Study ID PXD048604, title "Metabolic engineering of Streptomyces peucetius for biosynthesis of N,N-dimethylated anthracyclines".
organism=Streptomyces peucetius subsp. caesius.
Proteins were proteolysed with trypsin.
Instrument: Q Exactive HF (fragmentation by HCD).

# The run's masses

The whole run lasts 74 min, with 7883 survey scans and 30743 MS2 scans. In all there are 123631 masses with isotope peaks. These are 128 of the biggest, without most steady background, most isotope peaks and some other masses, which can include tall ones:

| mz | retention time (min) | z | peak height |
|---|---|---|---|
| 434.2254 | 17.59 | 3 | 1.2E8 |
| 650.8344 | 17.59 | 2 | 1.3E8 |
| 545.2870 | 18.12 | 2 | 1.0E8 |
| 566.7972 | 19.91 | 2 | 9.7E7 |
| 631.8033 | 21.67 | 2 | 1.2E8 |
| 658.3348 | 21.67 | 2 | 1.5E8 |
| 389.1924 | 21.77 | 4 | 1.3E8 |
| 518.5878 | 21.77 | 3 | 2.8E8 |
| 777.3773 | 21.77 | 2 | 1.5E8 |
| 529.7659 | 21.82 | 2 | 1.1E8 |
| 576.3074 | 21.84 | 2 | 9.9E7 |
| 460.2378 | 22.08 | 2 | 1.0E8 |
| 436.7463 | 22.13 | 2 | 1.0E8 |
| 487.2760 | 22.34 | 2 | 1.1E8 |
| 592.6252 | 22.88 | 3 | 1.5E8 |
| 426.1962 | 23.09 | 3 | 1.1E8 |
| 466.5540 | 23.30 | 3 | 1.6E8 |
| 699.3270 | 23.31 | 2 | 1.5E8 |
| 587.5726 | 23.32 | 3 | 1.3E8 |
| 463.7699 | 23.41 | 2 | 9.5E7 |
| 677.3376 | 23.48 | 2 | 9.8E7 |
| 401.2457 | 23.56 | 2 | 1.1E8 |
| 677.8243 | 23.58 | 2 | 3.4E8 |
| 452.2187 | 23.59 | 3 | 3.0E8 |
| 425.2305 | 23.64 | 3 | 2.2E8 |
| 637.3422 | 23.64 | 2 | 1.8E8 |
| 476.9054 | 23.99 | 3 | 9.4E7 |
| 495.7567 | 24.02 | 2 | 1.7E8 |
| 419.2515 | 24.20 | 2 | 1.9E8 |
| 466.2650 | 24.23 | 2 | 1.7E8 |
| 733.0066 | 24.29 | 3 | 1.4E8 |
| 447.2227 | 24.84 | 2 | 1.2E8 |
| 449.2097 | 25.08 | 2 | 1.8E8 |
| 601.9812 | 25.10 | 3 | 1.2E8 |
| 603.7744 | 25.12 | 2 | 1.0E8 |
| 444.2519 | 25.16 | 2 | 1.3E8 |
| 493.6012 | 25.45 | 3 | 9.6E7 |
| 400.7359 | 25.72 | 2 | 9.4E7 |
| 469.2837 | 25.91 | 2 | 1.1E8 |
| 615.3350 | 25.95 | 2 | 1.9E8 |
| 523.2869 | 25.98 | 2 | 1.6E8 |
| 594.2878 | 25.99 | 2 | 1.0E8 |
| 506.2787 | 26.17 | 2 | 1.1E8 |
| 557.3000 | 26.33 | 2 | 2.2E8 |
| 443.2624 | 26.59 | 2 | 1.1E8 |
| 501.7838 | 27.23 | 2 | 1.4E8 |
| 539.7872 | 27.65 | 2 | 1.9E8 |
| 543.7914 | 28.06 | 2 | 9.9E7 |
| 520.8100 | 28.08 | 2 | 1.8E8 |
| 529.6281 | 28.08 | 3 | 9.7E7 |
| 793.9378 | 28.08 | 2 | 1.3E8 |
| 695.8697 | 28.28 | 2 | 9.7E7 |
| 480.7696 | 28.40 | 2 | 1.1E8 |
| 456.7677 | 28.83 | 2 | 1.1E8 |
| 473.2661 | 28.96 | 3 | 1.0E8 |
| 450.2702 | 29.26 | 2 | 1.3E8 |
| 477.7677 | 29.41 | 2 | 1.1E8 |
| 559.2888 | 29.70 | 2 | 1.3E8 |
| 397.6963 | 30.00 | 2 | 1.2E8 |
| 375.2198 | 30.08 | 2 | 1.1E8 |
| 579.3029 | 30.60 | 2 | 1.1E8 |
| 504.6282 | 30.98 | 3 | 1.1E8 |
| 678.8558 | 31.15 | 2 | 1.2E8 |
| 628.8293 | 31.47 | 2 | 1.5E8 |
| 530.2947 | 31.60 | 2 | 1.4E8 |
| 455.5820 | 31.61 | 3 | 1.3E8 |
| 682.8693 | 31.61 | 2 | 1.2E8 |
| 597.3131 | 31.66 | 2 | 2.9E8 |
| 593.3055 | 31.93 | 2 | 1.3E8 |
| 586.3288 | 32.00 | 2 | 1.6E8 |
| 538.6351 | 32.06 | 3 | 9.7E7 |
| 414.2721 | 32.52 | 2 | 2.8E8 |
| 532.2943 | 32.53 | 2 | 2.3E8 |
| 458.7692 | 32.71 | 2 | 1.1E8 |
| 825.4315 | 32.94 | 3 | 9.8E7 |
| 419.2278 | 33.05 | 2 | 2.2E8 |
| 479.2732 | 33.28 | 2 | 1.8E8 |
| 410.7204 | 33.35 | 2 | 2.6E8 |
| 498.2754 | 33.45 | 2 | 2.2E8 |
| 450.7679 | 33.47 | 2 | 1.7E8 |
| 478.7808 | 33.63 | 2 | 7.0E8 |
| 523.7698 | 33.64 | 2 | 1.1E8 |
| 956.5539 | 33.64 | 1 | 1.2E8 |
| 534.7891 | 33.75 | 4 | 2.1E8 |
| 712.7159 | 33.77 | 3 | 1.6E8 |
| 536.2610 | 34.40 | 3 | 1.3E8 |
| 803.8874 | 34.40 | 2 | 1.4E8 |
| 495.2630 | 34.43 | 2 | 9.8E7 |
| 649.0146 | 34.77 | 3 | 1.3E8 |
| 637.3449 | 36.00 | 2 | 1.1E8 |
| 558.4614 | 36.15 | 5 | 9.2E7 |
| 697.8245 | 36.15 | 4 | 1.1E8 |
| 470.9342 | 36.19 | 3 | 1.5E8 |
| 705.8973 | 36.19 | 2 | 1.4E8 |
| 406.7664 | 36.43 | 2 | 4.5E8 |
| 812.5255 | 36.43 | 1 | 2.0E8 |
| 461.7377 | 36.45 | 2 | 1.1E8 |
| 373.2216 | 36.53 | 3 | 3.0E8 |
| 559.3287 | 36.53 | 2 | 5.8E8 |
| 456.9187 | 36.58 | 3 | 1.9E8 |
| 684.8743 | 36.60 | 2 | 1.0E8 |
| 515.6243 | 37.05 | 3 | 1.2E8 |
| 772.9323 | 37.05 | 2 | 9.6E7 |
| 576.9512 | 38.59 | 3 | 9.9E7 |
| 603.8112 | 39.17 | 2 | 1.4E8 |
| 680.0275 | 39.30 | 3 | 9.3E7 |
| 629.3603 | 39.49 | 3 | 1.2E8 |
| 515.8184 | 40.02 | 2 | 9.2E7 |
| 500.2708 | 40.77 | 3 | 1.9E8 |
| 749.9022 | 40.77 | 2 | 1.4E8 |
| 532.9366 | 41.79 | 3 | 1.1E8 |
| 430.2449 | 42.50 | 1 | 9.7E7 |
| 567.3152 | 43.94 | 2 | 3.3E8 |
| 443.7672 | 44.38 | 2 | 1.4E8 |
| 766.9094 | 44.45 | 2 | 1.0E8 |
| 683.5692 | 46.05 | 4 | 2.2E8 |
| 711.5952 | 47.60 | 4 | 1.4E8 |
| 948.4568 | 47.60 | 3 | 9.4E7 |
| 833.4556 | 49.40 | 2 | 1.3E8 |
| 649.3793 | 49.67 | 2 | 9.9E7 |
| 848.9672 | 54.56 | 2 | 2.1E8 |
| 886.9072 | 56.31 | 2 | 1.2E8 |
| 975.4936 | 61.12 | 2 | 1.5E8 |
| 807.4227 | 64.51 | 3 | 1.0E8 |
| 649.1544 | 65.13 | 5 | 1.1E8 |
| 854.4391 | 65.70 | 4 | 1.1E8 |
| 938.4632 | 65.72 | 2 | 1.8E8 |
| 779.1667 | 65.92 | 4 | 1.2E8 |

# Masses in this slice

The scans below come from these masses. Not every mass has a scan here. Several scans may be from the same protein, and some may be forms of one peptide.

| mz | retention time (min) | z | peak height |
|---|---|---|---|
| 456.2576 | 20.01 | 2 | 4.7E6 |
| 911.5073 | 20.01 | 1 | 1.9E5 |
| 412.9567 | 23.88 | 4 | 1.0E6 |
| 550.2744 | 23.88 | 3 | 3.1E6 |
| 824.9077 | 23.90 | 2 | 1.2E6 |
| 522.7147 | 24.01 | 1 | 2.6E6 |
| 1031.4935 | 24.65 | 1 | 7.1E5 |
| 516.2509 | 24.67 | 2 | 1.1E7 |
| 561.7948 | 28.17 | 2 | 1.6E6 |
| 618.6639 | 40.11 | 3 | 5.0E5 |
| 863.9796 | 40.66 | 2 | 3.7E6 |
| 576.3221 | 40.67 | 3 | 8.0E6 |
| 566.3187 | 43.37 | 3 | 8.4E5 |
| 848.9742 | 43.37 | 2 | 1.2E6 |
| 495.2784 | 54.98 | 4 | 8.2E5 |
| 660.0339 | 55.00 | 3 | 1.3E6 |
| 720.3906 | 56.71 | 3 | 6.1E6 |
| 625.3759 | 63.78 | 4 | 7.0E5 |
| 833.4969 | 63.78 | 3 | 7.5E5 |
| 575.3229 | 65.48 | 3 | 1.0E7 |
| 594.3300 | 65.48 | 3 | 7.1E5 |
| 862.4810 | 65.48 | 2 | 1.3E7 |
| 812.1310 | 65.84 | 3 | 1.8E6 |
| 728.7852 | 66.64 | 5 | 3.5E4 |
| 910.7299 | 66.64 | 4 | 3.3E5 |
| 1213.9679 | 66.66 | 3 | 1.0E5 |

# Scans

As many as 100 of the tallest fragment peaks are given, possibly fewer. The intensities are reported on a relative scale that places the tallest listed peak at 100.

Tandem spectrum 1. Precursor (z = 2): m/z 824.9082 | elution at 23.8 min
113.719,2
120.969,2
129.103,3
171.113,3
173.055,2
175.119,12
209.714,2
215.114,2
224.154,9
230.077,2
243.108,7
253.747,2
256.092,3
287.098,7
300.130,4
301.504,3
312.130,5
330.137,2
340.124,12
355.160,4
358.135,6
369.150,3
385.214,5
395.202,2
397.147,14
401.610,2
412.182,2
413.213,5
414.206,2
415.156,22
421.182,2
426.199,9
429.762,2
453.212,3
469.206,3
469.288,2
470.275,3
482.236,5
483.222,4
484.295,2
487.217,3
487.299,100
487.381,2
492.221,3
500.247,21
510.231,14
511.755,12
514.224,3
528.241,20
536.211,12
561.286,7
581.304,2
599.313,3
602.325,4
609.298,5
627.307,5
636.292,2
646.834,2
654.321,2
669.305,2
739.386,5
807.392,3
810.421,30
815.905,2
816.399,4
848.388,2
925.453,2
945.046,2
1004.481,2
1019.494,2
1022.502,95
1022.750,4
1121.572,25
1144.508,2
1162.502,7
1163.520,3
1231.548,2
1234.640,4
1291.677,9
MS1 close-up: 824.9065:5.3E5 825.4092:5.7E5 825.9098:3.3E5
Top candidate: DGGGAGIVPDAHDPSKR
How sure: firm, 99%
Interpreted peaks: 171.113 -> GI internal, 173.055 -> b2, 175.119 -> y1, 230.077 -> b3, 243.108 -> GGGA internal, 287.098 -> b4, 340.124 -> b5-H2O, 358.135 -> b5, 397.147 -> b6-H2O, 415.156 -> b6, 421.182 -> PDAH internal, 469.288 -> y4-H2O, 470.275 -> y4-NH3, 487.299 -> y4, 500.247 -> a7, 510.231 -> b7-H2O, 511.755 -> y9^2+, 528.241 -> b7, 536.211 -> PDAHD internal, 561.286 -> y10^2+, 599.313 -> a8, 602.325 -> y5, 609.298 -> b8-H2O, 627.307 -> b8, 739.386 -> y6, 810.421 -> y7, 815.905 -> p-H2O^2+, 816.399 -> p-NH3^2+, 925.453 -> y8, 1004.481 -> y9-H2O, 1022.502 -> y9, 1121.572 -> y10, 1144.508 -> b13-H2O, 1162.502 -> b13, 1234.640 -> y11, 1291.677 -> y12

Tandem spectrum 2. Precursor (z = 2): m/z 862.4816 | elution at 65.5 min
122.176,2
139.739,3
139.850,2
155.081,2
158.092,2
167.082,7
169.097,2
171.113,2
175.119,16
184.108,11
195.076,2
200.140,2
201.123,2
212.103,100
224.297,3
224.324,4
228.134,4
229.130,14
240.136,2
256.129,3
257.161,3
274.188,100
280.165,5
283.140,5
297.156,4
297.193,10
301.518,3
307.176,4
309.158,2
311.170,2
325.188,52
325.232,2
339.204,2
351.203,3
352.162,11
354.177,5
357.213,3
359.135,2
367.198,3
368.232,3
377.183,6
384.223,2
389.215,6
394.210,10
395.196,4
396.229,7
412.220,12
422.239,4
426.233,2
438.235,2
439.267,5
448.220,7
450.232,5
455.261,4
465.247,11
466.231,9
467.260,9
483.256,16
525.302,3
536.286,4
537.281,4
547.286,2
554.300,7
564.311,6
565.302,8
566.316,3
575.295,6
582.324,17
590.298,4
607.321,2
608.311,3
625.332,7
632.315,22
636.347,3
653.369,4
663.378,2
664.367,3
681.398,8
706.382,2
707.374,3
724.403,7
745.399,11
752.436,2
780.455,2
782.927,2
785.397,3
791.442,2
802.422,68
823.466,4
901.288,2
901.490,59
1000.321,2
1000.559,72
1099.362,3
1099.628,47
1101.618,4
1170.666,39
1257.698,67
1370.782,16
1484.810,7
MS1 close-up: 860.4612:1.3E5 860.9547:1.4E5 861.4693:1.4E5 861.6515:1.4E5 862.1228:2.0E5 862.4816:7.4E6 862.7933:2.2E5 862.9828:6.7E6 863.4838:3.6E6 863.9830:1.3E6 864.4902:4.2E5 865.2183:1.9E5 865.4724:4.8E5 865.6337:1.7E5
Top candidate: AAPNLSAVVVGLGWDVR
How sure: firm, 99%
Interpreted peaks: 158.092 -> y1-NH3, 169.097 -> AP internal, 171.113 -> AV internal, 175.119 -> y1, 184.108 -> PN-CO internal, 200.140 -> NL-CO internal, 201.123 -> LS internal, 212.103 -> PN internal, 228.134 -> NL internal, 240.136 -> b3, 257.161 -> y2-NH3, 274.188 -> y2, 283.140 -> APN internal, 325.188 -> PNL internal, 354.177 -> b4, 357.213 -> SAVV internal, 359.135 -> GWD internal, 389.215 -> y3, 412.220 -> PNLS internal, 439.267 -> a5, 450.232 -> b5-NH3, 467.260 -> b5, 483.256 -> PNLSA internal, 536.286 -> b6-H2O, 575.295 -> y4, 582.324 -> PNLSAV internal, 607.321 -> b7-H2O, 608.311 -> b7-NH3, 625.332 -> b7, 632.315 -> y5, 707.374 -> b8-NH3, 724.403 -> b8, 745.399 -> y6, 782.927 -> y15-NH3^2+, 785.397 -> y7-NH3, 791.442 -> y15^2+, 802.422 -> y7, 823.466 -> b9, 901.490 -> y8, 1000.559 -> y9, 1099.628 -> y10, 1170.666 -> y11, 1257.698 -> y12, 1370.782 -> y13

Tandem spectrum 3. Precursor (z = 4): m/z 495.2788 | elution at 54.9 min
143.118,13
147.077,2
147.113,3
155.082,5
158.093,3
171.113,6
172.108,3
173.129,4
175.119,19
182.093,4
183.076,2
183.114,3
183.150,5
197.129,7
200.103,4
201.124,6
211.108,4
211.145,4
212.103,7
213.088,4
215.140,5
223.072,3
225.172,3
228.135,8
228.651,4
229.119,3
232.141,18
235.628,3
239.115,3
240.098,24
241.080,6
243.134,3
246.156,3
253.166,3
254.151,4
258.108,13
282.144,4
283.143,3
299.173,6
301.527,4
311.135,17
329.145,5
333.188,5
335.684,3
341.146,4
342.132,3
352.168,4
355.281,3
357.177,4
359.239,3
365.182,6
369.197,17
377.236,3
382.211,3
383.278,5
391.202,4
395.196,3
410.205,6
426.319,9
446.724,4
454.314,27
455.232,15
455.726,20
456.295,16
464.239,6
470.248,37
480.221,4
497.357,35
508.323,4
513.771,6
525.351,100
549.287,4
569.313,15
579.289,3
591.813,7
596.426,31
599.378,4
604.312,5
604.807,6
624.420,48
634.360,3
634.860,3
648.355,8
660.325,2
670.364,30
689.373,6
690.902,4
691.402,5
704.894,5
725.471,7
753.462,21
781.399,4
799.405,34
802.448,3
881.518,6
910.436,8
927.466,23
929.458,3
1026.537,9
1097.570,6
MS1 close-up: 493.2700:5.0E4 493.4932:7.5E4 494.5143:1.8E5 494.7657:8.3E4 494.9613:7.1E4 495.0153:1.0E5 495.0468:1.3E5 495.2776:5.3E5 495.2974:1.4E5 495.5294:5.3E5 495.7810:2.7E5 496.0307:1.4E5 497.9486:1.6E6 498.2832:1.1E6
Top candidate: RLLAAVEQAVQETVTHGR
How sure: firm, 99%
Interpreted peaks: 143.118 -> AV-CO internal, 158.093 -> y1-NH3, 171.113 -> AV internal, 172.108 -> QA-CO internal, 173.129 -> TV-CO internal, 175.119 -> y1, 183.114 -> TV-H2O internal, 200.103 -> QA internal, 201.124 -> TV internal, 211.108 -> VE-H2O internal, 228.135 -> VQ internal, 229.119 -> VE internal, 232.141 -> y2, 235.628 -> y4^2+, 239.115 -> TH internal, 240.098 -> EQ-H2O internal, 253.166 -> b2-NH3, 258.108 -> EQ internal, 299.173 -> QAV internal, 311.135 -> EQA-H2O internal, 329.145 -> EQA internal, 335.684 -> y6^2+, 355.281 -> a3, 357.177 -> VEQ internal, 369.197 -> y3, 377.236 -> b7^2+, 383.278 -> b3, 391.202 -> y7-H2O^2+, 426.319 -> a4, 454.314 -> b4, 455.232 -> y8-H2O^2+, 455.726 -> y8-NH3^2+, 464.239 -> y8^2+, 470.248 -> y4, 497.357 -> a5, 508.323 -> b5-NH3, 513.771 -> y9^2+, 525.351 -> b5, 549.287 -> y10^2+, 569.313 -> y5, 596.426 -> a6, 604.312 -> y11-H2O^2+, 604.807 -> y11-NH3^2+, 624.420 -> b6, 670.364 -> y6, 725.471 -> a7, 753.462 -> b7, 781.399 -> y7-H2O, 799.405 -> y7, 881.518 -> b8, 910.436 -> y8-NH3, 927.466 -> y8, 1026.537 -> y9, 1097.570 -> y10

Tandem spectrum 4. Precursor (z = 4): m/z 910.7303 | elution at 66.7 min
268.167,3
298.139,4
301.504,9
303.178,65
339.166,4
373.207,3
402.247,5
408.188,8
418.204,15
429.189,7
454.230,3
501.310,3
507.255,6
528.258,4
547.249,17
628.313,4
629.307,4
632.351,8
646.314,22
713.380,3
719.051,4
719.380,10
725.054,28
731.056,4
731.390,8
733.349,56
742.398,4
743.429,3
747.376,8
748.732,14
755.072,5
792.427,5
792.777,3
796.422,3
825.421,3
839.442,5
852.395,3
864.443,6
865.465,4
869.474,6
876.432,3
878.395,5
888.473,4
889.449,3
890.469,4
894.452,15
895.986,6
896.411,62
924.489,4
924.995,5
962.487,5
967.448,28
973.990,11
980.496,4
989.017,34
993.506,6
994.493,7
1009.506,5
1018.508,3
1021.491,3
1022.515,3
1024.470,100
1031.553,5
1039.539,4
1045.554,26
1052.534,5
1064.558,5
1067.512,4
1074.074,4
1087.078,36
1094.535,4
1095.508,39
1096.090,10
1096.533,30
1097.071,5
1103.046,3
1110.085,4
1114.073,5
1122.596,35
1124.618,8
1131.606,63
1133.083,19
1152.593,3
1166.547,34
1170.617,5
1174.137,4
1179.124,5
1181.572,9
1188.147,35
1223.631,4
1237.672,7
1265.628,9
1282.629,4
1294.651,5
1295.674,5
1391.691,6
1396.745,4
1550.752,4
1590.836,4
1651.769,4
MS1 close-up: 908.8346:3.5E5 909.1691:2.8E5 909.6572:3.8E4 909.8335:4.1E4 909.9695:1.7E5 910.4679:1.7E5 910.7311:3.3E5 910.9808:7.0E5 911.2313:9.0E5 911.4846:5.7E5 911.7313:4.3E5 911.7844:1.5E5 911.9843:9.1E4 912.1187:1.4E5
Top candidate: ILTDNGVRPSVLMGHSLGEITALVAAGAYSVEDGAR
How sure: firm, 99%
Interpreted peaks: 303.178 -> y3, 418.204 -> y4, 547.249 -> y5, 628.313 -> y6-H2O, 646.314 -> y6, 713.380 -> b7, 731.056 -> b21^3+, 731.390 -> b21^3+ M+1, 733.349 -> y7, 792.427 -> b23^3+, 839.442 -> b16^2+, 869.474 -> b8, 878.395 -> y8-H2O, 895.986 -> b17^2+, 896.411 -> y8, 924.489 -> b18^2+, 924.995 -> b18^2+ M+1, 967.448 -> y9, 980.496 -> b19-NH3^2+, 989.017 -> b19^2+, 1024.470 -> y10, 1045.554 -> b20^2+, 1087.078 -> b21-H2O^2+, 1095.508 -> y11, 1096.090 -> b21^2+, 1114.073 -> y23-NH3^2+, 1122.596 -> b22-H2O^2+, 1131.606 -> b22^2+, 1166.547 -> y12, 1179.124 -> b23-H2O^2+, 1188.147 -> b23^2+, 1237.672 -> b24^2+, 1265.628 -> y13, 1396.745 -> b13, 1590.836 -> b15

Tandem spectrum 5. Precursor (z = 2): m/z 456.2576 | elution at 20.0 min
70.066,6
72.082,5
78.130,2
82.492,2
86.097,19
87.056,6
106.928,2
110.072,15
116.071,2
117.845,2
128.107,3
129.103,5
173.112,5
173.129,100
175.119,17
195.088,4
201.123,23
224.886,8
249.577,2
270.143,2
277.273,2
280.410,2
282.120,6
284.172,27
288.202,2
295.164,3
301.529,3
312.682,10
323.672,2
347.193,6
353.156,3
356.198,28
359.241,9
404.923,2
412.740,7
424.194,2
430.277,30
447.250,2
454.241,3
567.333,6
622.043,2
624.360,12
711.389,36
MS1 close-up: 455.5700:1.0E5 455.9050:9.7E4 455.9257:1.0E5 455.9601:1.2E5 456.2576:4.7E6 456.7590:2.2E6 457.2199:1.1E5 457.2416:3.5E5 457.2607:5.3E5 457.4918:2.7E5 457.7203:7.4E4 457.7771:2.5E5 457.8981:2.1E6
Top candidate: SLSGHAALR
How sure: firm, 99%
Interpreted peaks: 86.097 -> immonium L/I, 110.072 -> immonium H, 173.129 -> a2, 175.119 -> y1, 195.088 -> GH internal, 201.123 -> b2, 270.143 -> b3-H2O, 282.120 -> SGH internal, 284.172 -> y5^2+, 288.202 -> y2, 312.682 -> y6^2+, 347.193 -> y7-H2O^2+, 353.156 -> SGHA internal, 356.198 -> y7^2+, 359.241 -> y3, 412.740 -> y8^2+, 430.277 -> y4, 447.250 -> p-H2O^2+, 567.333 -> y5, 624.360 -> y6, 711.389 -> y7

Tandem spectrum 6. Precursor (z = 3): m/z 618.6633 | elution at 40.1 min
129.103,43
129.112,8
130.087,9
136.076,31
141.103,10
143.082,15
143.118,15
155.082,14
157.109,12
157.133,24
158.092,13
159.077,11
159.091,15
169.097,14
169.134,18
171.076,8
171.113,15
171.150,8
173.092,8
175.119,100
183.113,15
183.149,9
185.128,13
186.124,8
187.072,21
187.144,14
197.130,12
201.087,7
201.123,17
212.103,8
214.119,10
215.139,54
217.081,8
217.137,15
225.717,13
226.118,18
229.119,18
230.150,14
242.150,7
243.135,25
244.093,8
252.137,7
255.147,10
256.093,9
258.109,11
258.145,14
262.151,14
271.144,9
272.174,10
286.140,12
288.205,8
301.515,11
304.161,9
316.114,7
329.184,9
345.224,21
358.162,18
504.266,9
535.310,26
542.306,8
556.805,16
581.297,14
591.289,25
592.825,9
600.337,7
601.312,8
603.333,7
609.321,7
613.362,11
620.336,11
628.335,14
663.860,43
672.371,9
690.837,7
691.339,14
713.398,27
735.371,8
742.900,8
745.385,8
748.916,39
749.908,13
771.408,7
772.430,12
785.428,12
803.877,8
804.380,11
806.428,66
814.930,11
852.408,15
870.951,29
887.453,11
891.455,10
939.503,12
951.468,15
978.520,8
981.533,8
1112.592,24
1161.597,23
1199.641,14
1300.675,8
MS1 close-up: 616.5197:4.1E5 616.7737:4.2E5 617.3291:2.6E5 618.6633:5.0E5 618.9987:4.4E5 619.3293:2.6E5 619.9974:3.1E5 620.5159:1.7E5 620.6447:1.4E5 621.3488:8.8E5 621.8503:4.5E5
Top candidate: IEDAVAADLAGRTPEAVR
How sure: firm, 99%
Interpreted peaks: 129.112 -> immonium R, 157.109 -> y1-H2O, 158.092 -> y1-NH3, 175.119 -> y1, 215.139 -> a2, 242.150 -> AVA internal, 243.135 -> b2, 258.109 -> AAD internal, 286.140 -> DAV internal, 316.114 -> EDA internal, 345.224 -> y3, 358.162 -> b3, 535.310 -> y10^2+, 581.297 -> b6-H2O, 592.825 -> y11^2+, 628.335 -> y12^2+, 663.860 -> y13^2+, 672.371 -> y6, 713.398 -> y14^2+, 748.916 -> y15^2+, 806.428 -> y16^2+, 870.951 -> y17^2+, 939.503 -> y9-NH3

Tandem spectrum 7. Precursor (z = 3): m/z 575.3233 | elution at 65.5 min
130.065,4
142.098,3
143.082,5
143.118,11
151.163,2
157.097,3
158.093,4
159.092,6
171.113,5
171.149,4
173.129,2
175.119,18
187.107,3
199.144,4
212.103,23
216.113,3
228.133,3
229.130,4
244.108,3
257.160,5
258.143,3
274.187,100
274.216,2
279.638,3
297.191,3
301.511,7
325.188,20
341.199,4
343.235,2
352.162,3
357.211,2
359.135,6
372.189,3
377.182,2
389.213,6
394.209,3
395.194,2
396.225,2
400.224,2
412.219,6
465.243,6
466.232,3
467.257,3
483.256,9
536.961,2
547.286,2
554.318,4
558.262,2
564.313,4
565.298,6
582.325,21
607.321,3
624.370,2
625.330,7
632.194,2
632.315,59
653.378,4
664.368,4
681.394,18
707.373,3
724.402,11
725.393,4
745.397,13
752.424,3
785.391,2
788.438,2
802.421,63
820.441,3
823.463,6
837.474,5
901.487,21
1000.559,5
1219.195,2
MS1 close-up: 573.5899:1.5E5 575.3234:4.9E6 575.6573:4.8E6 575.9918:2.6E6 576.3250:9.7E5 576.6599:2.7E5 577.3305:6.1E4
The same neutral mass as scan 2, at another charge and at about the same time. Shared peaks include that scan's y1, y2, y3, y5, y6, y7, y8 and y9.
Top candidate: AAPNLSAVVVGLGWDVR
How sure: firm, 99%
Interpreted peaks: 143.082 -> b2, 143.118 -> AV-CO internal, 157.097 -> VG internal, 158.093 -> y1-NH3, 159.092 -> immonium W, 171.113 -> AV internal, 171.149 -> VV-CO internal, 175.119 -> y1, 199.144 -> VV internal, 212.103 -> PN internal, 216.113 -> GW-CO internal, 228.133 -> NL internal, 244.108 -> GW internal, 257.160 -> y2-NH3, 258.143 -> SAV internal, 274.187 -> y2, 279.638 -> y4-NH3^2+, 325.188 -> PNL internal, 357.211 -> SAVV internal, 359.135 -> GWD internal, 372.189 -> y3-NH3, 389.213 -> y3, 396.225 -> APNL internal, 412.219 -> PNLS internal, 467.257 -> b5, 483.256 -> PNLSA internal, 558.262 -> y4-NH3, 582.325 -> PNLSAV internal, 607.321 -> b7-H2O, 625.330 -> b7, 632.315 -> y5, 707.373 -> b8-NH3, 724.402 -> b8, 745.397 -> y6, 785.391 -> y7-NH3, 802.421 -> y7, 823.463 -> b9, 901.487 -> y8, 1000.559 -> y9

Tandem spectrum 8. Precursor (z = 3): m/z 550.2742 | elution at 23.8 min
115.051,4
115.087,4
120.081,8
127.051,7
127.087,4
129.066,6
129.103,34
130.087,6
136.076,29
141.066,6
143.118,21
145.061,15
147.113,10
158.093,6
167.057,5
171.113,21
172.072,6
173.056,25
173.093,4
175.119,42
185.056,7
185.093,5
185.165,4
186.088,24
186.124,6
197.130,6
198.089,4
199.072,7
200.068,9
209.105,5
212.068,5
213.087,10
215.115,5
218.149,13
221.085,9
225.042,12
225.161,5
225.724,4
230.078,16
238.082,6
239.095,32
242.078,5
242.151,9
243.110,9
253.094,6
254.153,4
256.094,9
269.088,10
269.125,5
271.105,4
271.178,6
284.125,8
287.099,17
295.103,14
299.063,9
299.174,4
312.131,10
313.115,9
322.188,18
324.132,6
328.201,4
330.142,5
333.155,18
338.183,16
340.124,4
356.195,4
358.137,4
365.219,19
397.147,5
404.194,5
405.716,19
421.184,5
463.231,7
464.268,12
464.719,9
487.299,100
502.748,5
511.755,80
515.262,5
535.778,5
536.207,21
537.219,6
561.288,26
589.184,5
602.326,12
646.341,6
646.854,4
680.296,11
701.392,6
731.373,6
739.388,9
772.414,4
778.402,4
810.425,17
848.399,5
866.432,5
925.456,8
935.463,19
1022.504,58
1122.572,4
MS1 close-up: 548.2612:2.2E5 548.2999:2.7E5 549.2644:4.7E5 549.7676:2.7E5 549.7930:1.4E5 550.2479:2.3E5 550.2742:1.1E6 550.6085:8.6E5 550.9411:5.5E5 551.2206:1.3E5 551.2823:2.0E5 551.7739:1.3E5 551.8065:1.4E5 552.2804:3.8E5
Same neutral mass as scan 1, at another charge and at about the same time. The peaks in common include that scan's y4, y5, y6, y7, y8, y9, y9^2+ and y10^2+.
Top candidate: DGGGAGIVPDAHDPSKR
How sure: firm, 99%
Interpreted peaks: 115.051 -> GG internal, 129.066 -> GA internal, 143.118 -> GI-CO internal, 145.061 -> a2, 158.093 -> y1-NH3, 171.113 -> GI internal, 172.072 -> GGG internal, 173.056 -> b2, 175.119 -> y1, 185.093 -> PS internal, 186.088 -> GGA internal, 197.130 -> VP internal, 209.105 -> AH internal, 212.068 -> b3-H2O, 213.087 -> PD internal, 230.078 -> b3, 242.151 -> AGI internal, 243.110 -> GGGA internal, 253.094 -> HD internal, 269.088 -> b4-H2O, 284.125 -> PDA internal, 287.099 -> b4, 299.174 -> GAGI internal, 324.132 -> DAH internal, 330.142 -> a5, 340.124 -> b5-H2O, 358.137 -> b5, 397.147 -> b6-H2O, 405.716 -> y7^2+, 421.184 -> PDAH internal, 463.231 -> y8^2+, 487.299 -> y4, 502.748 -> y9-H2O^2+, 511.755 -> y9^2+, 536.207 -> PDAHD internal, 561.288 -> y10^2+, 602.326 -> y5, 646.341 -> y12^2+, 739.388 -> y6, 810.425 -> y7, 925.456 -> y8, 1022.504 -> y9

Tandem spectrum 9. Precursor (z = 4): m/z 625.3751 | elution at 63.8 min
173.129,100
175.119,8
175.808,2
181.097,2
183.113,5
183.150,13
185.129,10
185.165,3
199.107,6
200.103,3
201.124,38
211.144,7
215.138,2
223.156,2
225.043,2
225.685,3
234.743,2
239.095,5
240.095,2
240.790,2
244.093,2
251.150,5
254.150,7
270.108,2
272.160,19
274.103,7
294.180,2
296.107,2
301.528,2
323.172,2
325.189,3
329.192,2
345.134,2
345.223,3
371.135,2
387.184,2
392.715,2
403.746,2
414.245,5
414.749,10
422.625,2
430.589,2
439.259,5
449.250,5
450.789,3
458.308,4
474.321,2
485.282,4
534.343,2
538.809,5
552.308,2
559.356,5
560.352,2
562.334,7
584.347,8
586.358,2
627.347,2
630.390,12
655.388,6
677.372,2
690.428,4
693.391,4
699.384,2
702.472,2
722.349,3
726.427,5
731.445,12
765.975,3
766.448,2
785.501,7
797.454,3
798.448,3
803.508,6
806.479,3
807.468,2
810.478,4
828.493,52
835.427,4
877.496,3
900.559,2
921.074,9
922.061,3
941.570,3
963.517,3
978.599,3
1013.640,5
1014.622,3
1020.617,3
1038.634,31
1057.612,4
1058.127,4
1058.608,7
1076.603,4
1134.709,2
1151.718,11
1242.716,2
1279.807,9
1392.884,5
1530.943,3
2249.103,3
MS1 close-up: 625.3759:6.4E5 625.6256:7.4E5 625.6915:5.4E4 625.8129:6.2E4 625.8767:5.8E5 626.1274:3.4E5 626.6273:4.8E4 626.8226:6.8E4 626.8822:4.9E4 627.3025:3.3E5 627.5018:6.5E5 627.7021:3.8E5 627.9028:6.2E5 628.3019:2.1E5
Top candidate: TVALSADPTLHLKLPLPTATLGLR
How sure: firm, 99%
Interpreted peaks: 173.129 -> a2, 175.119 -> y1, 181.097 -> PT-H2O internal, 183.113 -> b2-H2O, 183.150 -> LP-CO internal, 185.129 -> AL internal, 199.107 -> PT internal, 201.124 -> b2, 211.144 -> LP internal, 215.138 -> TL internal, 223.156 -> LH-CO internal, 251.150 -> LH internal, 254.150 -> b3-H2O, 272.160 -> b3, 274.103 -> SAD internal, 345.223 -> y3, 414.749 -> y8^2+, 449.250 -> PTLH internal, 458.308 -> y4, 559.356 -> y5, 562.334 -> PTLHL internal, 630.390 -> y6, 690.428 -> PTLHLK internal, 731.445 -> y7, 810.478 -> y8-H2O, 828.493 -> y8, 921.074 -> y17^2+, 941.570 -> y9, 978.599 -> y18^2+, 1020.617 -> y10-H2O, 1038.634 -> y10, 1057.612 -> y20^2+, 1134.709 -> y11-NH3, 1151.718 -> y11, 1279.807 -> y12, 1392.884 -> y13

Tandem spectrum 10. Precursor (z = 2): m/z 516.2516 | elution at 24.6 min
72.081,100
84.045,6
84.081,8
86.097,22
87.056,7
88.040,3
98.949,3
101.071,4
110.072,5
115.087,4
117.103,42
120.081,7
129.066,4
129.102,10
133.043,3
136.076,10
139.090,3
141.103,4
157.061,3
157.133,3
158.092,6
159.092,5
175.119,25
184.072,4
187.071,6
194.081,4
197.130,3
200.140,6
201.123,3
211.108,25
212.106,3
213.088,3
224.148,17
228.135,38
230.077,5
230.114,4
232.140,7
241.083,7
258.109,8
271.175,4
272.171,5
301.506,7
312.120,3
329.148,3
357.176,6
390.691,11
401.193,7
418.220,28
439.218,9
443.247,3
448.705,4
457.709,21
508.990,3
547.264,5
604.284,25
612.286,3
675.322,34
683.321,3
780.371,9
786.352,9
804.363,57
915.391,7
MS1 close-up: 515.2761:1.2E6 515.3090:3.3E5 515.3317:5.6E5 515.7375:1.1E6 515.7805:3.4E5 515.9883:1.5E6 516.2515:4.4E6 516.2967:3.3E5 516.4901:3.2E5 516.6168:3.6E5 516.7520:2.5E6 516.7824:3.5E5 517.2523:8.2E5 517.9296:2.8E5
Top candidate: VQEAGEWGR
How sure: firm, 99%
Interpreted peaks: 72.081 -> immonium V, 84.045 -> immonium E-H2O, 101.071 -> immonium Q, 129.066 -> AG internal, 158.092 -> y1-NH3, 159.092 -> immonium W, 175.119 -> y1, 187.071 -> GE internal, 200.140 -> a2, 211.108 -> b2-NH3, 228.135 -> b2, 230.114 -> QE-CO internal, 232.140 -> y2, 258.109 -> QE internal, 329.148 -> QEA internal, 357.176 -> b3, 401.193 -> y3-NH3, 418.220 -> y3, 457.709 -> y8-H2O^2+, 547.264 -> y4, 604.284 -> y5, 675.322 -> y6, 786.352 -> y7-H2O, 804.363 -> y7, 915.391 -> y8-NH3

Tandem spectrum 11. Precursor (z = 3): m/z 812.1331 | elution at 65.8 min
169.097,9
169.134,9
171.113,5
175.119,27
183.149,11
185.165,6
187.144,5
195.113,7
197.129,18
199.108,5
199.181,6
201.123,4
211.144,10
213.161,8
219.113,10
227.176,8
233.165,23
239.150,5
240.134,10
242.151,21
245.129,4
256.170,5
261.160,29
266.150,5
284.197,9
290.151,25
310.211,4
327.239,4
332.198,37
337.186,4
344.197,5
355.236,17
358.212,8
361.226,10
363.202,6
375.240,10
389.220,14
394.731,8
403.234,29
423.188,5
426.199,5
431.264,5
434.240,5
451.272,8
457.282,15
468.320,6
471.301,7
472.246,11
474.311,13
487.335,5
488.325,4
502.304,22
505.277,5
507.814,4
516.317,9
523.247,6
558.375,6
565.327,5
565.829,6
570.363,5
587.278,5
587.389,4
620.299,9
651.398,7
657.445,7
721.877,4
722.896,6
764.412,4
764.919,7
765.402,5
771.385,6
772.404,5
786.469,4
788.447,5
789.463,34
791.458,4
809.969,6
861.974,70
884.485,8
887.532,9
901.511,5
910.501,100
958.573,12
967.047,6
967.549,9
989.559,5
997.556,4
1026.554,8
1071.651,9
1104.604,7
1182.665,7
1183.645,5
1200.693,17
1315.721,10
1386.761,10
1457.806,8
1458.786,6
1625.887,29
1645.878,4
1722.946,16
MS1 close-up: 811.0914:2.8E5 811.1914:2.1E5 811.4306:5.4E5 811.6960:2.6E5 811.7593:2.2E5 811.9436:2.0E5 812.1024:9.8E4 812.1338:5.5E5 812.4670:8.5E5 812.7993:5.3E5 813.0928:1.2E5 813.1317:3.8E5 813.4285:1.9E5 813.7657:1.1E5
Top candidate: LFAAVLPPPAAADELATEVAALKR
How sure: firm, 99%
Interpreted peaks: 169.097 -> PA internal, 171.113 -> AV internal, 175.119 -> y1, 183.149 -> LP-CO internal, 185.165 -> VL-CO internal, 195.113 -> PP internal, 211.144 -> LP internal, 213.161 -> VL internal, 219.113 -> FA internal, 233.165 -> a2, 240.134 -> PAA internal, 242.151 -> AAV internal, 261.160 -> b2, 266.150 -> PPA internal, 284.197 -> AVL internal, 290.151 -> FAA internal, 310.211 -> VLP internal, 332.198 -> b3, 337.186 -> PPAA internal, 355.236 -> AAVL internal, 363.202 -> PPPA internal, 375.240 -> a4, 389.220 -> FAAV internal, 403.234 -> b4, 426.199 -> PAAAD internal, 434.240 -> PPPAA internal, 474.311 -> a5, 487.335 -> y4, 502.304 -> b5, 505.277 -> PPPAAA internal, 558.375 -> y5, 657.445 -> y6, 764.919 -> y15^2+, 861.974 -> y17^2+, 887.532 -> y8, 910.501 -> y18^2+, 958.573 -> y9, 967.047 -> y19^2+, 967.549 -> y19^2+ M+1, 1071.651 -> y10, 1200.693 -> y11, 1315.721 -> y12, 1386.761 -> y13, 1457.806 -> y14, 1458.786 -> b15-H2O, 1625.887 -> y16, 1722.946 -> y17

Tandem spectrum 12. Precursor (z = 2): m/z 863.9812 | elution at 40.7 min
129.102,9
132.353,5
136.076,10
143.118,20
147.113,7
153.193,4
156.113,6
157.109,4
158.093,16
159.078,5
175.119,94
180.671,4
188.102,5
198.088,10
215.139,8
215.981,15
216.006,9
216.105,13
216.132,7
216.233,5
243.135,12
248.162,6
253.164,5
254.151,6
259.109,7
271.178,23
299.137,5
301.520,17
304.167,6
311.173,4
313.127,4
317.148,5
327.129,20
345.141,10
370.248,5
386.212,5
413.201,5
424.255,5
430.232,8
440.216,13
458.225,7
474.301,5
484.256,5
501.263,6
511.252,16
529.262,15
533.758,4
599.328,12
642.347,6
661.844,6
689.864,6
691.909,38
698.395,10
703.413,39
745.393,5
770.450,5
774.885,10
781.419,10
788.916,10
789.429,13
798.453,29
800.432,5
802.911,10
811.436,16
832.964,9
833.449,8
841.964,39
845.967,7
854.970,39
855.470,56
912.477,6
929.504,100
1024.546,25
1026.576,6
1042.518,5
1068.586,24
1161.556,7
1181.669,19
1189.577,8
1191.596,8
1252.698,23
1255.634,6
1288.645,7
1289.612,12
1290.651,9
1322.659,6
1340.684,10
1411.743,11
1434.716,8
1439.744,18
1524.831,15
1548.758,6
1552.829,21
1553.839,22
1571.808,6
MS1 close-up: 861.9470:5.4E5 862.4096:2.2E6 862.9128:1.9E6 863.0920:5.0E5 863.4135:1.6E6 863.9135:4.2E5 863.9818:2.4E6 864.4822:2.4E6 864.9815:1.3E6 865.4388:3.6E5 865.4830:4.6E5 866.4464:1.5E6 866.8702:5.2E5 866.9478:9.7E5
Top candidate: GGTELALRPEGTASVLR
How sure: firm, 99%
Interpreted peaks: 157.109 -> y1-H2O, 158.093 -> y1-NH3, 159.078 -> GT internal, 175.119 -> y1, 188.102 -> a3, 198.088 -> b3-H2O, 215.139 -> EL-CO internal, 243.135 -> EL internal, 271.178 -> y2-NH3, 317.148 -> a4, 327.129 -> b4-H2O, 345.141 -> b4, 370.248 -> y3-NH3, 430.232 -> a5, 440.216 -> b5-H2O, 458.225 -> b5, 474.301 -> y4, 501.263 -> a6, 511.252 -> b6-H2O, 529.262 -> b6, 642.347 -> b7, 661.844 -> b14-H2O^2+, 691.909 -> y13^2+, 703.413 -> y7, 770.450 -> a8, 781.419 -> b8-NH3, 798.453 -> b8, 854.970 -> p-H2O^2+, 855.470 -> p-NH3^2+, 912.477 -> y9-NH3, 929.504 -> y9, 1024.546 -> b10, 1068.586 -> y10-NH3, 1181.669 -> y11-NH3, 1252.698 -> y12-NH3, 1322.659 -> b14-H2O, 1340.684 -> b14, 1439.744 -> b15, 1524.831 -> a16, 1552.829 -> b16, 1553.839 -> b16 M+1

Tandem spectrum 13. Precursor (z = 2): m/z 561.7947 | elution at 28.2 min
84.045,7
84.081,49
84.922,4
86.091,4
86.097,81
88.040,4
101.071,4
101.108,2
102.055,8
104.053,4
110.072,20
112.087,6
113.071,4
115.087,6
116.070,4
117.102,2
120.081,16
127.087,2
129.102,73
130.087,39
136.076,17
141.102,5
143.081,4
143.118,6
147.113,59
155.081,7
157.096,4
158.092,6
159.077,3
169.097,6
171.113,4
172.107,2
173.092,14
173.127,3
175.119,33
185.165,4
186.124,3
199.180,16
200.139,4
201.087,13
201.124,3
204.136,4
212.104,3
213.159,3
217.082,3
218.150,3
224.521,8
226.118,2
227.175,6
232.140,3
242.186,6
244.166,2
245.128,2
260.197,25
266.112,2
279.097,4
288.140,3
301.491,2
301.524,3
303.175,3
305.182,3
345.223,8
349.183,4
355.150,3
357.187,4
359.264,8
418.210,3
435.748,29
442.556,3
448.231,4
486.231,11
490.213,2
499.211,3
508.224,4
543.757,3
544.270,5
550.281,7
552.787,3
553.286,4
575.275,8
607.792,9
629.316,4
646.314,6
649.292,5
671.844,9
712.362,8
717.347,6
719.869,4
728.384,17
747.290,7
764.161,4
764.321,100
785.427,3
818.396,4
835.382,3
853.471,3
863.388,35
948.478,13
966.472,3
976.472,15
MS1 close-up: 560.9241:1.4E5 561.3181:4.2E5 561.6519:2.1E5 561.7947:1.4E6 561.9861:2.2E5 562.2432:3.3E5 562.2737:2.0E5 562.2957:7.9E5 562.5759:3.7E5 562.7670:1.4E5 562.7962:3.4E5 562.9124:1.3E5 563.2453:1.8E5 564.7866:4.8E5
Top candidate: RAEEYDVLK
How sure: firm, 99%
Interpreted peaks: 84.045 -> immonium E-H2O, 84.081 -> immonium K-NH3, 86.097 -> immonium L/I, 88.040 -> immonium D, 101.108 -> immonium K, 102.055 -> immonium E, 112.087 -> immonium R-NH3, 129.102 -> y1-H2O, 130.087 -> y1-NH3, 136.076 -> immonium Y, 147.113 -> y1, 173.092 -> AE-CO internal, 185.165 -> VL-CO internal, 201.087 -> AE internal, 213.159 -> VL internal, 242.186 -> y2-H2O, 260.197 -> y2, 279.097 -> YD internal, 357.187 -> b3, 359.264 -> y3, 486.231 -> b4, 552.787 -> p-H2O^2+, 553.286 -> p-NH3^2+, 649.292 -> b5, 747.290 -> b6-NH3, 764.321 -> b6, 863.388 -> b7, 948.478 -> y8-H2O, 966.472 -> y8, 976.472 -> b8

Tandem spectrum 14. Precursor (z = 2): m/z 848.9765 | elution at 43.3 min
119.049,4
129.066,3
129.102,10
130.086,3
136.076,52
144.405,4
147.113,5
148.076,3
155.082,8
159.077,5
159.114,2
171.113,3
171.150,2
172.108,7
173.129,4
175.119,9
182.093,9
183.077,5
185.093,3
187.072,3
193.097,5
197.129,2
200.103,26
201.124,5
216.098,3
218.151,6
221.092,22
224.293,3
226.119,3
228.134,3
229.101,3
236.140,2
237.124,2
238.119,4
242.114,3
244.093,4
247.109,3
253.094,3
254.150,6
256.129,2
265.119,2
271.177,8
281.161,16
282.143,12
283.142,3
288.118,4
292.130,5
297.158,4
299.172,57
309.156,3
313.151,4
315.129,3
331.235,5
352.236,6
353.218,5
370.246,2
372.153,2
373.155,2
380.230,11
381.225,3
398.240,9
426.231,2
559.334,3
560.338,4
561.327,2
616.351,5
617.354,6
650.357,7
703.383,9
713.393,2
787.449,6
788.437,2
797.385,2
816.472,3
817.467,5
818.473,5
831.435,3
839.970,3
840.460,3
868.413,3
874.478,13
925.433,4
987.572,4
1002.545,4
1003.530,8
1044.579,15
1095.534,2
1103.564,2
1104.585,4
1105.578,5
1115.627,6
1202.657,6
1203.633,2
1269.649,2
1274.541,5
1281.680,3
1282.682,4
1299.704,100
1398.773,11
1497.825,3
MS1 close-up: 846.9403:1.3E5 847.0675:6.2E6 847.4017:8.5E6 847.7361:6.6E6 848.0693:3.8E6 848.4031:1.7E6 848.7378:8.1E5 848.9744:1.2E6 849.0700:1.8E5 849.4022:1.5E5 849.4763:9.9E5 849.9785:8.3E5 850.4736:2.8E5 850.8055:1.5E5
Top candidate: QAVVPSAGLSGTAAQLAR
How sure: firm, 99%
Interpreted peaks: 129.066 -> AG internal, 159.077 -> SA internal, 171.113 -> AV internal, 172.108 -> a2, 173.129 -> LS-CO internal, 175.119 -> y1, 182.093 -> b2-H2O, 183.077 -> b2-NH3, 185.093 -> PS internal, 197.129 -> VP internal, 200.103 -> b2, 201.124 -> LS internal, 216.098 -> SAG internal, 238.119 -> PSA-H2O internal, 256.129 -> PSA internal, 271.177 -> a3, 281.161 -> b3-H2O, 282.143 -> b3-NH3, 299.172 -> b3, 313.151 -> PSAG internal, 370.246 -> a4, 380.230 -> b4-H2O, 398.240 -> b4, 650.357 -> y14^2+, 713.393 -> y7-NH3, 787.449 -> y8, 839.970 -> p-H2O^2+, 840.460 -> p-NH3^2+, 874.478 -> y9, 987.572 -> y10, 1044.579 -> y11, 1115.627 -> y12, 1202.657 -> y13, 1281.680 -> y14-H2O, 1282.682 -> y14-NH3, 1299.704 -> y14, 1398.773 -> y15, 1497.825 -> y16

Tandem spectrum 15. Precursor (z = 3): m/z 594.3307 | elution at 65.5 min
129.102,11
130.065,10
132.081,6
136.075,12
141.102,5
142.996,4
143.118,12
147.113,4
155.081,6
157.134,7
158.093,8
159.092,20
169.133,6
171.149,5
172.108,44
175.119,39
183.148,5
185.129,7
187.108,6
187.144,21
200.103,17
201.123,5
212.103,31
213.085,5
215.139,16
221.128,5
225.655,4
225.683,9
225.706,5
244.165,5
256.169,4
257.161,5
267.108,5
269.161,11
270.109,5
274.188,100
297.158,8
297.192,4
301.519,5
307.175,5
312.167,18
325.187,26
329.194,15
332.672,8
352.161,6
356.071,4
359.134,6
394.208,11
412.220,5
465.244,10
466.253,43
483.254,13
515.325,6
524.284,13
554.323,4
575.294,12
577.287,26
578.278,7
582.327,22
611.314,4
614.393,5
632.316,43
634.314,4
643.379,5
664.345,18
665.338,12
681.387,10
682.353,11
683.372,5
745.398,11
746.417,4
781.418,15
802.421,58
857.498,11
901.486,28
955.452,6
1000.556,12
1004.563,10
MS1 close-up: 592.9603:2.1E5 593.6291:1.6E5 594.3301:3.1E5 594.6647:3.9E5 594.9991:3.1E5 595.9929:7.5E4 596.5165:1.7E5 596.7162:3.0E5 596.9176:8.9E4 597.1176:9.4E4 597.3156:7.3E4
Compared with scan 2, this peptide measures about 57.02 Da heavier. The peaks in common include scan 2's y1, y2, y4, y5, y6, y7, y8 and y9. Shifted by that mass: that scan's b3 to 297.158, b5 to 524.284, b7 to 682.353, b8 to 781.418.
Top candidate: [Carbamidomethyl]-AAPNLSAVVVGLGWDVR
How sure: fair, 70%
Interpreted peaks: 158.093 -> y1-NH3, 159.092 -> immonium W, 172.108 -> a2, 175.119 -> y1, 200.103 -> b2, 201.123 -> LS internal, 212.103 -> PN internal, 257.161 -> y2-NH3, 269.161 -> a3, 274.188 -> y2, 297.158 -> b3, 325.187 -> PNL internal, 359.134 -> GWD internal, 412.220 -> PNLS internal, 483.254 -> PNLSA internal, 524.284 -> b5, 575.294 -> y4, 582.327 -> PNLSAV internal, 611.314 -> b6, 632.316 -> y5, 664.345 -> b7-H2O, 682.353 -> b7, 745.398 -> y6, 781.418 -> b8, 802.421 -> y7, 901.486 -> y8, 1000.556 -> y9

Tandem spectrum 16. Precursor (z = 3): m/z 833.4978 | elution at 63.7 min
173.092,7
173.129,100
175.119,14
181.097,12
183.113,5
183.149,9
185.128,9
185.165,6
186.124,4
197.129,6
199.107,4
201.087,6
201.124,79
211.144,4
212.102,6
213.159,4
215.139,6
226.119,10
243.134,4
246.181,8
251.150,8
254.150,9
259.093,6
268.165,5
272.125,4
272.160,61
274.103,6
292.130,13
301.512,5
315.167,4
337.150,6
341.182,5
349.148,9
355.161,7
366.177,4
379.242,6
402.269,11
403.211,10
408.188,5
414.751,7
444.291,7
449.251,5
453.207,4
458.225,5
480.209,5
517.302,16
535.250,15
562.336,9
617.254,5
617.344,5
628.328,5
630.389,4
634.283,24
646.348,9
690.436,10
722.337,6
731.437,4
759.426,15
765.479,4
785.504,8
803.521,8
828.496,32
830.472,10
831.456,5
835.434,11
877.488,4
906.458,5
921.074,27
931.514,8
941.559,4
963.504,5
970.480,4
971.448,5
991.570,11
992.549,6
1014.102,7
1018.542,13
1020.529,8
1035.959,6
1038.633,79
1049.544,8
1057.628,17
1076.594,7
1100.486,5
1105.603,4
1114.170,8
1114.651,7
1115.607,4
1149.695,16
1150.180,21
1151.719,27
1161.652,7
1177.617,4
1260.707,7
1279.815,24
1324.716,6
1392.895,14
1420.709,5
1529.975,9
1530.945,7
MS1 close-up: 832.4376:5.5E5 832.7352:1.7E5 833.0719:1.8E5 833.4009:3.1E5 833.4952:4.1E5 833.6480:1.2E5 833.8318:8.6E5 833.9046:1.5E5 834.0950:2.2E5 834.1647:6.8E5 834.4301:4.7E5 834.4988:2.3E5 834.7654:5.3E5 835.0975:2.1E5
Same neutral mass as scan 9, at another charge and at about the same time. Recurring here: scan 9's y8, y8^2+, y10, y11, y12, y13, y17^2+ and y20^2+.
Top candidate: TVALSADPTLHLKLPLPTATLGLR
How sure: firm, 99%
Interpreted peaks: 173.092 -> TA internal, 173.129 -> a2, 175.119 -> y1, 181.097 -> PT-H2O internal, 183.113 -> b2-H2O, 183.149 -> LP-CO internal, 185.128 -> AL internal, 197.129 -> TL-H2O internal, 199.107 -> PT internal, 201.124 -> b2, 211.144 -> LP internal, 215.139 -> TL internal, 251.150 -> LH internal, 254.150 -> b3-H2O, 272.160 -> b3, 274.103 -> SAD internal, 414.751 -> y8^2+, 449.251 -> PTLH internal, 562.336 -> PTLHL internal, 630.389 -> y6, 690.436 -> PTLHLK internal, 731.437 -> y7, 765.479 -> y14^2+, 828.496 -> y8, 921.074 -> y17^2+, 1014.102 -> y19^2+, 1038.633 -> y10, 1057.628 -> y20^2+, 1114.170 -> y21^2+, 1149.695 -> y22^2+, 1151.719 -> y11, 1279.815 -> y12, 1392.895 -> y13, 1529.975 -> y14

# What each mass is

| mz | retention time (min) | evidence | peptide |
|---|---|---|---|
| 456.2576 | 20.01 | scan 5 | SLSGHAALR |
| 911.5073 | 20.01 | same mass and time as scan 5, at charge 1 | SLSGHAALR |
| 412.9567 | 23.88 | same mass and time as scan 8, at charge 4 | DGGGAGIVPDAHDPSKR |
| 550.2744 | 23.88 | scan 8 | DGGGAGIVPDAHDPSKR |
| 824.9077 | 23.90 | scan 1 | DGGGAGIVPDAHDPSKR |
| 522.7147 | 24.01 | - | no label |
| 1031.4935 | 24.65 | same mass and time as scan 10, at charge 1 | VQEAGEWGR |
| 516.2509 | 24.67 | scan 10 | VQEAGEWGR |
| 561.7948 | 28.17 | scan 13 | RAEEYDVLK |
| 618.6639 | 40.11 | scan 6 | IEDAVAADLAGRTPEAVR |
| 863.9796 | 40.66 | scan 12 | GGTELALRPEGTASVLR |
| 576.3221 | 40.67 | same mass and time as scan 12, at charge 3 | GGTELALRPEGTASVLR |
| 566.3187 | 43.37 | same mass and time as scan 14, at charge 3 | QAVVPSAGLSGTAAQLAR |
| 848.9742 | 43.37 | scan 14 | QAVVPSAGLSGTAAQLAR |
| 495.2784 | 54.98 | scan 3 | RLLAAVEQAVQETVTHGR |
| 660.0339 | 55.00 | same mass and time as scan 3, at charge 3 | RLLAAVEQAVQETVTHGR |
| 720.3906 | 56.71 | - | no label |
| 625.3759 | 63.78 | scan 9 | TVALSADPTLHLKLPLPTATLGLR |
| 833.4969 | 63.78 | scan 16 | TVALSADPTLHLKLPLPTATLGLR |
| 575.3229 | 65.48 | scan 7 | AAPNLSAVVVGLGWDVR |
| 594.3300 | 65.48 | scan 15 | [Carbamidomethyl]-AAPNLSAVVVGLGWDVR (uncertain) |
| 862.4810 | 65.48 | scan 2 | AAPNLSAVVVGLGWDVR |
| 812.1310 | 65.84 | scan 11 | LFAAVLPPPAAADELATEVAALKR |
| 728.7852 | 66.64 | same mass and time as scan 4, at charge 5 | ILTDNGVRPSVLMGHSLGEITALVAAGAYSVEDGAR |
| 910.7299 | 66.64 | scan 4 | ILTDNGVRPSVLMGHSLGEITALVAAGAYSVEDGAR |
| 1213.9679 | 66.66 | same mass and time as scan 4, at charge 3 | ILTDNGVRPSVLMGHSLGEITALVAAGAYSVEDGAR |